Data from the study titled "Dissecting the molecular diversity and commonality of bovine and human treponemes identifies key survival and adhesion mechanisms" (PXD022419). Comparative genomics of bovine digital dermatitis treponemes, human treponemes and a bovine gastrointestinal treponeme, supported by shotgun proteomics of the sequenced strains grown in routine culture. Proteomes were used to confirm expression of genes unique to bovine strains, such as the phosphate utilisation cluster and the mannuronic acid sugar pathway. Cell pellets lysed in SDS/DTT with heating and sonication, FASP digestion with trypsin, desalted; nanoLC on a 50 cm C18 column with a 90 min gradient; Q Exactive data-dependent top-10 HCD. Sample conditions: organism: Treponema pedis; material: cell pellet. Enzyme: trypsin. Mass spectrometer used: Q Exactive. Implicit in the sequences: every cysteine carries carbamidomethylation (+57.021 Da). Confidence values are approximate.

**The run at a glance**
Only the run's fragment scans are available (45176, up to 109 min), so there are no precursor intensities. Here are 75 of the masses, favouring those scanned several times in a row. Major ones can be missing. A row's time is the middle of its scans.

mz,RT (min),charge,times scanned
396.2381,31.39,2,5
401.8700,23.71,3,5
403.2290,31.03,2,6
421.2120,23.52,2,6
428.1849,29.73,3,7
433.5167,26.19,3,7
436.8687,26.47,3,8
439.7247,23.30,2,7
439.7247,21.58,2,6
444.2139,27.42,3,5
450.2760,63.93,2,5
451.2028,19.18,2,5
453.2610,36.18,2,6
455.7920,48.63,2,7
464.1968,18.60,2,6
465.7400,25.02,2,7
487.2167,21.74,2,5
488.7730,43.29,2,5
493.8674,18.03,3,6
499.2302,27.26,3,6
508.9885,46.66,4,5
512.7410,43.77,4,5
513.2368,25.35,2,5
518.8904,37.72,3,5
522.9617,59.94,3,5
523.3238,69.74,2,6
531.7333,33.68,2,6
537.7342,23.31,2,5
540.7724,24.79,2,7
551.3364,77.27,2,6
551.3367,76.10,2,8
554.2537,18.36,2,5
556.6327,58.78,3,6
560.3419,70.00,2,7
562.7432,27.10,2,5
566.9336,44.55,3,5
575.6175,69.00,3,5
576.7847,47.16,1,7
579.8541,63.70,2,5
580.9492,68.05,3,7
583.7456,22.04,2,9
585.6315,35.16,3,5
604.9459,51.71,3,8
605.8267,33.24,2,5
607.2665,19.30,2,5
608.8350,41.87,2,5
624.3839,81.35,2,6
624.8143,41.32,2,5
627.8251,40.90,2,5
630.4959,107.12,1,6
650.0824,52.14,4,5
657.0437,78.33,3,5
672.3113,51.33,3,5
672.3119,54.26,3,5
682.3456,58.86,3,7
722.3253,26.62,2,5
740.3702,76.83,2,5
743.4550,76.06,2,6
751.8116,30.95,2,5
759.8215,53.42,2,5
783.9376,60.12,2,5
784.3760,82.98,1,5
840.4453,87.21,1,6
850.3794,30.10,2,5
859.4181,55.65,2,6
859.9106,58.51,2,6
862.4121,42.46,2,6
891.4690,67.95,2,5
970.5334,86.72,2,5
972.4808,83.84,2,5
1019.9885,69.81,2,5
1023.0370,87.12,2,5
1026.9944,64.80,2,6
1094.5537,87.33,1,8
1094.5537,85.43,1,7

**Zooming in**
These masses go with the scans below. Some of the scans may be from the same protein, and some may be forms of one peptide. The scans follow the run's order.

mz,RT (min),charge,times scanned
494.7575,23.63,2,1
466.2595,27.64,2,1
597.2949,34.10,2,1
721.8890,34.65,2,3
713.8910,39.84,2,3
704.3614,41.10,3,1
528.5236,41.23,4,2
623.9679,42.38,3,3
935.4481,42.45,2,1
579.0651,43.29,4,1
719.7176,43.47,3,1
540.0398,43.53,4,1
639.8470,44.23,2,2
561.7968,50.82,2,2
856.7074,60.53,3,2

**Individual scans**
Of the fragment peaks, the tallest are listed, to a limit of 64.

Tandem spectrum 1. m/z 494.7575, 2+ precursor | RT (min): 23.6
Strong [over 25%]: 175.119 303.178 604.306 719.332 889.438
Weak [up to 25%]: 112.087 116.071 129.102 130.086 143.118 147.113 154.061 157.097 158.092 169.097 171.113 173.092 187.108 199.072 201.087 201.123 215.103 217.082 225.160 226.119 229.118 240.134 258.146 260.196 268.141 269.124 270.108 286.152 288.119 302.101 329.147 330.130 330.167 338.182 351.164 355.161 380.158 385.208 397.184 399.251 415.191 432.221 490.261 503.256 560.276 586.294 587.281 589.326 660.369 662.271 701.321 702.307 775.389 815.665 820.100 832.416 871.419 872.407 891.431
Interpretation: VGIDTAEQR (confidence 99%)
From: Flagellar filament outer layer protein FlaA (TPE_2526, S6A1Z4, Treponema pedis)
Fragment ions: [(112.087, "imm R-NH3"), (129.102, "a2"), (143.118, "int. GI-CO"), (157.097, "b2"), (158.092, "y1-NH3"), (171.113, "int. GI"), (173.092, "int. TA"), (175.119, "y1"), (199.072, "int. DT-H2O"), (201.087, "int. AE"), (201.123, "int. ID-CO"), (217.082, "int. DT"), (229.118, "int. ID"), (270.108, "int. DTA-H2O"), (286.152, "y2-NH3"), (288.119, "int. DTA"), (303.178, "y2"), (329.147, "int. AEQ"), (330.167, "int. IDT"), (351.164, "y6-H2O^2"), (385.208, "b4"), (415.191, "y3-NH3"), (432.221, "y3"), (503.256, "y4"), (586.294, "y5-H2O"), (587.281, "y5-NH3"), (604.306, "y5"), (701.321, "y6-H2O"), (702.307, "y6-NH3"), (719.332, "y6"), (832.416, "y7"), (871.419, "y8-H2O"), (872.407, "y8-NH3"), (889.438, "y8")]

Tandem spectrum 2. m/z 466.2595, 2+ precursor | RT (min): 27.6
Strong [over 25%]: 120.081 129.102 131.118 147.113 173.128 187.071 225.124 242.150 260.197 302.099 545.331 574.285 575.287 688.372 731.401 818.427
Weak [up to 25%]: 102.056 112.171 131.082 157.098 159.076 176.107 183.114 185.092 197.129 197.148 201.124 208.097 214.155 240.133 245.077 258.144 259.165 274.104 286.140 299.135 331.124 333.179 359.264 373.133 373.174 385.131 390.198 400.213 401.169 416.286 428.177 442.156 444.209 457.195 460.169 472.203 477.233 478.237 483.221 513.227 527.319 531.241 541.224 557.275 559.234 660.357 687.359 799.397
Interpretation: ISADEGVIK (confidence 99%)
From: Flagellar filament outer layer protein FlaA (TPE_2526, S6A1Z4, Treponema pedis)
Fragment ions: [(102.056, "imm E"), (129.102, "y1-H2O"), (147.113, "y1"), (173.128, "a2"), (183.114, "b2-H2O"), (201.124, "b2"), (260.197, "y2"), (274.104, "int. SAD"), (286.140, "int. EGV"), (302.099, "int. DEG"), (359.264, "y3"), (373.133, "int. ADEG"), (401.169, "int. DEGV"), (416.286, "y4"), (527.319, "y5-H2O"), (545.331, "y5"), (660.357, "y6"), (731.401, "y7"), (818.427, "y8")]

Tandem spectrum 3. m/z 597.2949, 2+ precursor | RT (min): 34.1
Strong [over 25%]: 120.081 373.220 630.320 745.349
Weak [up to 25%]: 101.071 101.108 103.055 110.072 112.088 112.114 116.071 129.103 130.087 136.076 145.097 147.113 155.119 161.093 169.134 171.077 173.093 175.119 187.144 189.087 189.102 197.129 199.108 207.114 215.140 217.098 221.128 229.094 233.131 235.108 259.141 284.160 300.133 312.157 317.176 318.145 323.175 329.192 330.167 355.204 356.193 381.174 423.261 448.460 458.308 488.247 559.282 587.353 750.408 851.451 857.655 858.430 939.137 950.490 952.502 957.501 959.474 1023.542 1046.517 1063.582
Interpretation: FSTIDAADPTR (confidence 99%)
From: Flagellar filament outer layer protein FlaA (TPE_2526, S6A1Z4, Treponema pedis)
Fragment ions: [(112.088, "imm R-NH3"), (120.081, "imm F"), (161.093, "int. ST-CO"), (171.077, "int. ST-H2O"), (175.119, "y1"), (187.144, "int. TI-CO"), (189.087, "int. ST"), (197.129, "int. TI-H2O"), (199.108, "int. PT"), (207.114, "a2"), (215.140, "int. TI"), (217.098, "b2-H2O"), (235.108, "b2"), (259.141, "y2-NH3"), (312.157, "int. TID-H2O"), (318.145, "b3-H2O"), (330.167, "int. TID"), (356.193, "y3-NH3"), (373.220, "y3"), (488.247, "y4"), (559.282, "y5"), (630.320, "y6"), (745.349, "y7"), (858.430, "y8"), (959.474, "y9"), (1046.517, "y10")]

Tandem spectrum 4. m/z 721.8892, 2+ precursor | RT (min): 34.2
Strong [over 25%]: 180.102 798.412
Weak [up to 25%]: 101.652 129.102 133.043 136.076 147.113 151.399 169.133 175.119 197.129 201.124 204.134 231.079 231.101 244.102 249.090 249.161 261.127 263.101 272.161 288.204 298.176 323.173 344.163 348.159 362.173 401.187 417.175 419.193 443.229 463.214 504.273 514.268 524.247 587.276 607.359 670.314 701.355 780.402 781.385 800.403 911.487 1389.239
Interpretation: LM[Oxidation]TVAIPPQNSAGK (confidence 99%)
From: Flagellar filament outer layer protein FlaA (TPE_2526, S6A1Z4, Treponema pedis)
Fragment ions: [(129.102, "y1-H2O"), (147.113, "y1"), (197.129, "b2-CH4SO"), (201.124, "int. TV"), (204.134, "y2"), (231.079, "int. M[Oxidation]T-H2O"), (249.090, "int. M[Oxidation]T"), (261.127, "b2"), (272.161, "int. TVA"), (298.176, "b3-CH4SO"), (323.173, "int. PPQ"), (344.163, "b3-H2O"), (348.159, "int. M[Oxidation]TV"), (362.173, "b3"), (419.193, "int. M[Oxidation]TVA"), (443.229, "b4-H2O"), (514.268, "b5-H2O"), (524.247, "int. PPQNS"), (587.276, "y6-NH3"), (701.355, "y7"), (780.402, "y8-H2O"), (781.385, "y8-NH3"), (798.412, "y8"), (911.487, "y9")]

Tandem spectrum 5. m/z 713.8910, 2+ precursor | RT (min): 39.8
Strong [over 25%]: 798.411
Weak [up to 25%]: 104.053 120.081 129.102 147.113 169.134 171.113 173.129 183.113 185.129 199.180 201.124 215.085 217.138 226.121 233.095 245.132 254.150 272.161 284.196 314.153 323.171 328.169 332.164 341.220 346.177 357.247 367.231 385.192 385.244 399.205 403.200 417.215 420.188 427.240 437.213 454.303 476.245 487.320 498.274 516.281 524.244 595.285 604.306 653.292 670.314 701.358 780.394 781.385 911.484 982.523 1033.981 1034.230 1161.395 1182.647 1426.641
Compared with scan 4, this peptide measures about 16.00 Da lighter. Recurring here: that scan's y1, y7, y8 and y9. Shifted by that mass: that scan's b2 to 245.132, b3 to 346.177.
Interpretation: LMTVAIPPQNSAGK (confidence 99%)
From: Flagellar filament outer layer protein FlaA (TPE_2526, S6A1Z4, Treponema pedis)
Fragment ions: [(104.053, "imm M"), (129.102, "y1-H2O"), (147.113, "y1"), (171.113, "int. VA"), (173.129, "int. TV-CO"), (183.113, "int. TV-H2O"), (185.129, "int. AI"), (201.124, "int. TV"), (215.085, "int. MT-H2O"), (217.138, "a2"), (226.121, "int. PQ"), (233.095, "int. MT"), (245.132, "b2"), (254.150, "int. TVA-H2O"), (272.161, "int. TVA"), (284.196, "int. VAI"), (314.153, "int. MTV-H2O"), (323.171, "int. PPQ"), (328.169, "b3-H2O"), (332.164, "int. MTV"), (346.177, "b3"), (385.244, "int. TVAI"), (403.200, "int. MTVA"), (427.240, "b4-H2O"), (437.213, "int. PPQN"), (476.245, "y5"), (498.274, "b5-H2O"), (516.281, "b5"), (524.244, "int. PPQNS"), (595.285, "int. PPQNSA"), (604.306, "y6"), (701.358, "y7"), (780.394, "y8-H2O"), (781.385, "y8-NH3"), (798.411, "y8"), (911.484, "y9"), (982.523, "y10"), (1182.647, "y12")]

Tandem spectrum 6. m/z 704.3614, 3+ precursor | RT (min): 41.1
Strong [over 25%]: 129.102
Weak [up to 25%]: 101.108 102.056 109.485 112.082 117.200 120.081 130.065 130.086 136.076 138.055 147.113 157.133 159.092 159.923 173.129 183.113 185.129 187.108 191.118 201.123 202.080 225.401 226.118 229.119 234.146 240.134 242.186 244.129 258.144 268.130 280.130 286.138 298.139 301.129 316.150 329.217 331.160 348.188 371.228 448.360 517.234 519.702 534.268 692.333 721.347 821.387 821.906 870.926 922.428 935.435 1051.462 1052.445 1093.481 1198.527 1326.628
Interpretation: IKEVSIDKFETEGTWNSK (confidence 99%)
From: Flagellar filament outer layer protein FlaA (TPE_2526, S6A1Z4, Treponema pedis)
Fragment ions: [(101.108, "imm K"), (102.056, "imm E"), (120.081, "imm F"), (129.102, "y1-H2O"), (130.086, "y1-NH3"), (147.113, "y1"), (159.092, "imm W"), (234.146, "y2"), (242.186, "b2"), (298.139, "int. EVS-H2O"), (316.150, "int. EVS"), (331.160, "y3-NH3"), (348.188, "y3"), (371.228, "b3"), (517.234, "y4-NH3"), (534.268, "y4"), (692.333, "y6"), (721.347, "y12^2"), (821.387, "y7"), (870.926, "y15^2"), (922.428, "y8"), (935.435, "y16^2"), (1051.462, "y9"), (1198.527, "y10"), (1326.628, "y11")]

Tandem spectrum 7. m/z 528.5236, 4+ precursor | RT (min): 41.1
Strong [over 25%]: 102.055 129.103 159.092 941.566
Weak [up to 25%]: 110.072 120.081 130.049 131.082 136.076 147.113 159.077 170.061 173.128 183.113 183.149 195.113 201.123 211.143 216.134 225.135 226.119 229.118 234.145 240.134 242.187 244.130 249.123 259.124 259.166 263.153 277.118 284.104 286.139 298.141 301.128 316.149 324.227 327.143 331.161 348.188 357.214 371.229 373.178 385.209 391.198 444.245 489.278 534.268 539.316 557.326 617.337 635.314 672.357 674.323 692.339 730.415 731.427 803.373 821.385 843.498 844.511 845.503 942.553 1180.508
Same neutral mass as scan 6, at another charge and at about the same time. Shared peaks include that scan's b2, b3, y1, y2, y3, y4, y6 and y7.
Interpretation: IKEVSIDKFETEGTWNSK (confidence 99%)
From: Flagellar filament outer layer protein FlaA (TPE_2526, S6A1Z4, Treponema pedis)
Fragment ions: [(102.055, "imm E"), (120.081, "imm F"), (129.103, "y1-H2O"), (147.113, "y1"), (159.092, "imm W"), (216.134, "y2-H2O"), (234.145, "y2"), (242.187, "b2"), (259.124, "y4-NH3^2"), (298.141, "int. EVS-H2O"), (316.149, "int. EVS"), (331.161, "y3-NH3"), (348.188, "y3"), (357.214, "int. KEV"), (371.229, "b3"), (391.198, "int. DKF"), (444.245, "int. KEVS"), (534.268, "y4"), (539.316, "b5-H2O"), (557.326, "b5"), (635.314, "y5"), (674.323, "y6-H2O"), (692.339, "y6"), (803.373, "y7-H2O"), (821.385, "y7")]

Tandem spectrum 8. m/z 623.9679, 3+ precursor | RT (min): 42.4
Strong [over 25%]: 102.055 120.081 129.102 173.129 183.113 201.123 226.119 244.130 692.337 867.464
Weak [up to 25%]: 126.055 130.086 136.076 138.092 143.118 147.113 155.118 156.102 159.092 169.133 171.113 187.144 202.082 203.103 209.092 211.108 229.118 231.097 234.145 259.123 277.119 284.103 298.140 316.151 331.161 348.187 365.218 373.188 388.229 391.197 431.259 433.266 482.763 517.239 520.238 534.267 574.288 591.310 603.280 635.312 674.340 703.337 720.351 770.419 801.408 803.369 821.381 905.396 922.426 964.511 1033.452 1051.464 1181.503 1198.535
Relative to scan 6, the neutral mass is about 241.18 Da lighter. Recurring here: that scan's y2, y3, y4, y6, y7, y8, y9 and y10.
Interpretation: EVSIDKFETEGTWNSK (confidence 99%)
From: Flagellar filament outer layer protein FlaA (TPE_2526, S6A1Z4, Treponema pedis)
Fragment ions: [(102.055, "a1"), (120.081, "imm F"), (129.102, "y1-H2O"), (130.086, "y1-NH3"), (147.113, "y1"), (159.092, "imm W"), (201.123, "a2"), (202.082, "int. NS"), (203.103, "int. ET-CO"), (211.108, "b2-H2O"), (229.118, "b2"), (231.097, "int. ET"), (234.145, "y2"), (244.130, "int. DK"), (259.123, "y4-NH3^2"), (277.119, "int. FE"), (298.140, "b3-H2O"), (316.151, "b3"), (331.161, "y3-NH3"), (348.187, "y3"), (391.197, "int. DKF"), (517.239, "y4-NH3"), (520.238, "int. DKFE"), (534.267, "y4"), (635.312, "y5"), (692.337, "y6"), (801.408, "b7-H2O"), (803.369, "y7-H2O"), (821.381, "y7"), (905.396, "y8-NH3"), (922.426, "y8"), (1033.452, "y9-H2O"), (1051.464, "y9"), (1181.503, "y10-NH3"), (1198.535, "y10")]

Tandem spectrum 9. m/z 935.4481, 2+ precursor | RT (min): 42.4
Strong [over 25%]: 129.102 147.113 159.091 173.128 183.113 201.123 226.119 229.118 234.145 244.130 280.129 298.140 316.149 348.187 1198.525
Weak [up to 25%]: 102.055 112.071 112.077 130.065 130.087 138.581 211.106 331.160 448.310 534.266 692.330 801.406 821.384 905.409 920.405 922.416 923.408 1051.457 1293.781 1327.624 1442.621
Same neutral mass as scan 8, at another charge and at about the same time. Shared peaks include scan 8's y2, y3, y4, y6, y7, y8, y9 and y10.
Interpretation: EVSIDKFETEGTWNSK (confidence 99%)
From: Flagellar filament outer layer protein FlaA (TPE_2526, S6A1Z4, Treponema pedis)
Fragment ions: [(102.055, "a1"), (129.102, "y1-H2O"), (130.087, "y1-NH3"), (147.113, "y1"), (159.091, "imm W"), (201.123, "a2"), (211.106, "b2-H2O"), (229.118, "b2"), (234.145, "y2"), (244.130, "int. DK"), (298.140, "b3-H2O"), (316.149, "b3"), (331.160, "y3-NH3"), (348.187, "y3"), (534.266, "y4"), (692.330, "y6"), (801.406, "b7-H2O"), (821.384, "y7"), (905.409, "y8-NH3"), (922.416, "y8"), (1051.457, "y9"), (1198.525, "y10")]

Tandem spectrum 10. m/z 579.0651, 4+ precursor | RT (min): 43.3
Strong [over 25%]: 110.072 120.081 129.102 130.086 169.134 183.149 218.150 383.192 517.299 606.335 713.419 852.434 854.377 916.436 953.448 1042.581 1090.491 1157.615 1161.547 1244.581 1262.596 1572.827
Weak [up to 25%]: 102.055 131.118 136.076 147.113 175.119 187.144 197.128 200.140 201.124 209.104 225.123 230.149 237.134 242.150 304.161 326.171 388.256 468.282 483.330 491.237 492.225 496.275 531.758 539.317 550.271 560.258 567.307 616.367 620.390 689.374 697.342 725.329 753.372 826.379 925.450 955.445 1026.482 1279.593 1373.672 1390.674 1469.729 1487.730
Interpretation: RGYNSFEVHATKPLPVEGIAK (confidence 99%)
From: Flagellar filament outer layer protein FlaA (TPE_2526, S6A1Z4, Treponema pedis)
Fragment ions: [(102.055, "imm E"), (110.072, "imm H"), (120.081, "imm F"), (129.102, "y1-H2O"), (130.086, "y1-NH3"), (136.076, "imm Y"), (147.113, "y1"), (169.134, "int. PV-CO"), (197.128, "int. PV"), (200.140, "y2-H2O"), (201.124, "y2-NH3"), (209.104, "int. HA"), (218.150, "y2"), (230.149, "int. TK"), (237.134, "int. VH"), (242.150, "int. GIA"), (326.171, "int. PVE"), (383.192, "int. PVEG"), (388.256, "y4"), (491.237, "b4"), (496.275, "int. PVEGI"), (517.299, "y5"), (560.258, "b5-H2O"), (616.367, "y6"), (697.342, "a6"), (713.419, "y7"), (725.329, "b6"), (826.379, "a7"), (854.377, "b7"), (925.450, "a8"), (953.448, "b8"), (1161.547, "b10"), (1244.581, "b11-H2O"), (1262.596, "b11"), (1373.672, "b12-NH3"), (1390.674, "b12"), (1469.729, "b13-H2O"), (1487.730, "b13")]

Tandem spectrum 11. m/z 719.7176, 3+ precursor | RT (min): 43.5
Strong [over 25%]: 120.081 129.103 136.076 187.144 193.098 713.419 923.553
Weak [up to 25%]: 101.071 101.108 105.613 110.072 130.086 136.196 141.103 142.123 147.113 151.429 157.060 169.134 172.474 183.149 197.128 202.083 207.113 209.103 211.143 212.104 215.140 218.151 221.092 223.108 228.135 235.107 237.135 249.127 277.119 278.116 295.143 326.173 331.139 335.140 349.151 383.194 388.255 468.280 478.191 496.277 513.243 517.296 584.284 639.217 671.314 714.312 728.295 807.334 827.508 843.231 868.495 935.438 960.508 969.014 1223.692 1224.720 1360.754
Against scan 10, this peptide measures about 156.10 Da lighter. The peaks in common include scan 10's y1, y2, y4, y5 and y7. Shifted by that mass: scan 10's b4 to 335.140 (b3 here).
Interpretation: GYNSFEVHATKPLPVEGIAK (confidence 90%)
From: Flagellar filament outer layer protein FlaA (TPE_2526, S6A1Z4, Treponema pedis)
Fragment ions: [(101.108, "imm K"), (110.072, "imm H"), (120.081, "imm F"), (129.103, "y1-H2O"), (130.086, "y1-NH3"), (136.076, "imm Y"), (147.113, "y1"), (169.134, "int. PV-CO"), (183.149, "int. PL-CO"), (193.098, "a2"), (197.128, "int. PV"), (202.083, "int. NS"), (207.113, "int. SF-CO"), (209.103, "int. HA"), (211.143, "int. PL"), (218.151, "y2"), (221.092, "b2"), (235.107, "int. SF"), (237.135, "int. VH"), (277.119, "int. FE"), (278.116, "int. YN"), (326.173, "int. PVE"), (331.139, "int. NSF-H2O"), (335.140, "b3"), (349.151, "int. NSF"), (383.194, "int. PVEG"), (388.255, "y4"), (478.191, "int. NSFE"), (496.277, "int. PVEGI"), (513.243, "int. FEVH"), (517.296, "y5"), (713.419, "y7"), (868.495, "y16^2"), (923.553, "y9"), (960.508, "y18-NH3^2"), (969.014, "y18^2")]

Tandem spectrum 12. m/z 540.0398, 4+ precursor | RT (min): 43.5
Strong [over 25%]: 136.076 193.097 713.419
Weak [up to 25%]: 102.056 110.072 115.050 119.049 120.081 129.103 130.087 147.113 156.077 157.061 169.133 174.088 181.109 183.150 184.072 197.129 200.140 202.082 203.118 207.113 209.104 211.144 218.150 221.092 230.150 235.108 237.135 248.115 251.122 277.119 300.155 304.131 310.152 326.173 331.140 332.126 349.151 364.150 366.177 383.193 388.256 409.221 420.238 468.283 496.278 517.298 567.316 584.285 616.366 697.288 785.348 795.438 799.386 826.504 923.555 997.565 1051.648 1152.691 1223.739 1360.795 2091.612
Same neutral mass as scan 11, at another charge and at about the same time. Shared peaks include that scan's b2, y1, y2, y4, y5, y7 and y9.
Interpretation: GYNSFEVHATKPLPVEGIAK (confidence 99%)
From: Flagellar filament outer layer protein FlaA (TPE_2526, S6A1Z4, Treponema pedis)
Fragment ions: [(102.056, "imm E"), (110.072, "imm H"), (120.081, "imm F"), (129.103, "y1-H2O"), (130.087, "y1-NH3"), (136.076, "imm Y"), (147.113, "y1"), (169.133, "int. PV-CO"), (174.088, "int. NS-CO"), (181.109, "int. HA-CO"), (183.150, "int. PL-CO"), (184.072, "int. NS-H2O"), (193.097, "a2"), (197.129, "int. PV"), (200.140, "y2-H2O"), (202.082, "int. NS"), (207.113, "int. SF-CO"), (209.104, "int. HA"), (211.144, "int. PL"), (218.150, "y2"), (221.092, "b2"), (230.150, "int. TK"), (235.108, "int. SF"), (237.135, "int. VH"), (277.119, "int. FE"), (300.155, "int. EGI"), (310.152, "int. HAT"), (326.173, "int. PVE"), (331.140, "int. NSF-H2O"), (349.151, "int. NSF"), (364.150, "int. SFE"), (366.177, "int. EVH"), (383.193, "int. PVEG"), (388.256, "y4"), (409.221, "int. VHAT"), (496.278, "int. PVEGI"), (517.298, "y5"), (567.316, "int. PVEGIA"), (616.366, "y6"), (713.419, "y7"), (826.504, "y8"), (923.555, "y9"), (1051.648, "y10"), (1152.691, "y11"), (1223.739, "y12"), (1360.795, "y13")]

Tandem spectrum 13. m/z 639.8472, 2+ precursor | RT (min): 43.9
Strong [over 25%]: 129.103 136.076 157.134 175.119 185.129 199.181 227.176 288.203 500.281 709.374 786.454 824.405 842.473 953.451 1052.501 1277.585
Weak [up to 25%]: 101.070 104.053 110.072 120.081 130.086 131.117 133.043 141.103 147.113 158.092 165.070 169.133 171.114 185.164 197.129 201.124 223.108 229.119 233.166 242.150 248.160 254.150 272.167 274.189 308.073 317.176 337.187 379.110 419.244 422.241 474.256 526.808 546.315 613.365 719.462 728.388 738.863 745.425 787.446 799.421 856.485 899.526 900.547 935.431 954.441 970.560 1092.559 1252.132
Interpretation: LLVEDYWGKR (confidence 99%)
From: Flagellar filament outer layer protein FlaA (TPE_2526, S6A1Z4, Treponema pedis)
Fragment ions: [(136.076, "imm Y"), (158.092, "y1-NH3"), (175.119, "y1"), (199.181, "a2"), (227.176, "b2"), (546.315, "y4"), (709.374, "y5"), (824.405, "y6"), (935.431, "y7-H2O"), (953.451, "y7")]

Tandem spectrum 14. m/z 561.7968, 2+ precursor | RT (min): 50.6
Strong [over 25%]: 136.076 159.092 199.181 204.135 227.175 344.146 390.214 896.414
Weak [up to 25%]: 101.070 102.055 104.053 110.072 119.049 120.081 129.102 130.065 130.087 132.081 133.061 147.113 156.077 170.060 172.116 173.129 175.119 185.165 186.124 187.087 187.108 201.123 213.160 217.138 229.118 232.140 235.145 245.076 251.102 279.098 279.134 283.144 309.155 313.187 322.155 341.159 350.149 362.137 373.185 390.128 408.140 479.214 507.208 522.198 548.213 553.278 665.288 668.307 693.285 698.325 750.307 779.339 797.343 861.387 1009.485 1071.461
Relative to scan 13, the neutral mass is about 156.10 Da lighter. The peaks in common include scan 13's b2. Moved by the same mass: that scan's y4 to 390.214 (y3 here), y5 to 553.278 (y4 here), y6 to 668.307 (y5 here), y7 to 797.343 (y6 here).
Interpretation: LLVEDYWGK (confidence 99%)
From: Flagellar filament outer layer protein FlaA (TPE_2526, S6A1Z4, Treponema pedis)
Fragment ions: [(102.055, "imm E"), (129.102, "y1-H2O"), (130.087, "y1-NH3"), (136.076, "imm Y"), (147.113, "y1"), (159.092, "imm W"), (185.165, "int. LV-CO"), (186.124, "y2-H2O"), (187.108, "y2-NH3"), (199.181, "a2"), (201.123, "int. VE-CO"), (204.135, "y2"), (213.160, "int. LV"), (227.175, "b2"), (229.118, "int. VE"), (245.076, "int. ED"), (251.102, "int. DY-CO"), (279.098, "int. DY"), (322.155, "int. YW-CO"), (344.146, "int. VED"), (350.149, "int. YW"), (373.185, "y3-NH3"), (390.128, "int. EDY-H2O"), (390.214, "y3"), (408.140, "int. EDY"), (507.208, "int. VEDY"), (522.198, "int. DYWG"), (553.278, "y4"), (668.307, "y5"), (779.339, "y6-H2O"), (797.343, "y6"), (896.414, "y7")]

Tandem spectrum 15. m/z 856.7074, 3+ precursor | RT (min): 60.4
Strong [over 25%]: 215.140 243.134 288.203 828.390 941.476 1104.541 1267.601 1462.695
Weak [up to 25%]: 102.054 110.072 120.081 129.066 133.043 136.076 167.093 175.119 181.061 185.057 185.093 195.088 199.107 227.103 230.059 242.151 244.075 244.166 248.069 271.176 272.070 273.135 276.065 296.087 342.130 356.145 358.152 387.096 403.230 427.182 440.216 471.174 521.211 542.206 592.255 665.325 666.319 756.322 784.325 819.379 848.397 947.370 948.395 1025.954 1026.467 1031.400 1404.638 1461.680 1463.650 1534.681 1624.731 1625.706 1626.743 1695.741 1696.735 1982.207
Interpretation: IECDPEEAYGHYYIYFDDLR (confidence 99%)
From: Flagellar filament outer layer protein FlaA (TPE_2526, S6A1Z4, Treponema pedis)
Fragment ions: [(102.054, "imm E"), (110.072, "imm H"), (120.081, "imm F"), (133.043, "imm C(cam)"), (136.076, "imm Y"), (167.093, "int. GH-CO"), (175.119, "y1"), (195.088, "int. GH"), (199.107, "int. PE-CO"), (215.140, "a2"), (227.103, "int. PE"), (243.134, "b2"), (248.069, "int. CD-CO"), (271.176, "y2-NH3"), (276.065, "int. CD"), (288.203, "y2"), (342.130, "int. DPE"), (356.145, "int. PEE"), (358.152, "int. YGH"), (403.230, "y3"), (427.182, "int. PEEA"), (440.216, "int. YYI"), (471.174, "int. DPEE"), (521.211, "int. YGHY"), (665.325, "y5"), (828.390, "y6"), (848.397, "y13^2"), (941.476, "y7"), (1025.954, "y16^2"), (1104.541, "y8"), (1267.601, "y9"), (1461.680, "y11"), (1462.695, "y11 isotope"), (1624.731, "y12")]

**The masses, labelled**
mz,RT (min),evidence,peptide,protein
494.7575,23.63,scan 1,VGIDTAEQR,Flagellar filament outer layer protein FlaA (S6A1Z4)
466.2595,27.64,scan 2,ISADEGVIK,Flagellar filament outer layer protein FlaA (S6A1Z4)
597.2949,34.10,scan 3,FSTIDAADPTR,Flagellar filament outer layer protein FlaA (S6A1Z4)
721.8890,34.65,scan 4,LM[Oxidation]TVAIPPQNSAGK,Flagellar filament outer layer protein FlaA (S6A1Z4)
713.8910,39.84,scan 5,LMTVAIPPQNSAGK,Flagellar filament outer layer protein FlaA (S6A1Z4)
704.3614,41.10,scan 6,IKEVSIDKFETEGTWNSK,Flagellar filament outer layer protein FlaA (S6A1Z4)
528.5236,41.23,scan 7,IKEVSIDKFETEGTWNSK,Flagellar filament outer layer protein FlaA (S6A1Z4)
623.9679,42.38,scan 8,EVSIDKFETEGTWNSK,Flagellar filament outer layer protein FlaA (S6A1Z4)
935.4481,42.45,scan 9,EVSIDKFETEGTWNSK,Flagellar filament outer layer protein FlaA (S6A1Z4)
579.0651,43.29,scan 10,RGYNSFEVHATKPLPVEGIAK,Flagellar filament outer layer protein FlaA (S6A1Z4)
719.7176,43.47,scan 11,GYNSFEVHATKPLPVEGIAK,Flagellar filament outer layer protein FlaA (S6A1Z4)
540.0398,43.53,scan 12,GYNSFEVHATKPLPVEGIAK,Flagellar filament outer layer protein FlaA (S6A1Z4)
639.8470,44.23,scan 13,LLVEDYWGKR,Flagellar filament outer layer protein FlaA (S6A1Z4)
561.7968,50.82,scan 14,LLVEDYWGK,Flagellar filament outer layer protein FlaA (S6A1Z4)
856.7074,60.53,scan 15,IECDPEEAYGHYYIYFDDLR,Flagellar filament outer layer protein FlaA (S6A1Z4)

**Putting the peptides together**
- Scans 1, 2, 3, 4, 5, 6, 7, 8, 9, 10, 11, 12, 13, 14 and 15: 11 peptides of Flagellar filament outer layer protein FlaA (TPE_2526, S6A1Z4, Treponema pedis). These scans cover residues 32-78, 115-135, 152-161, 176-189 and 212-231 of its 251 residues.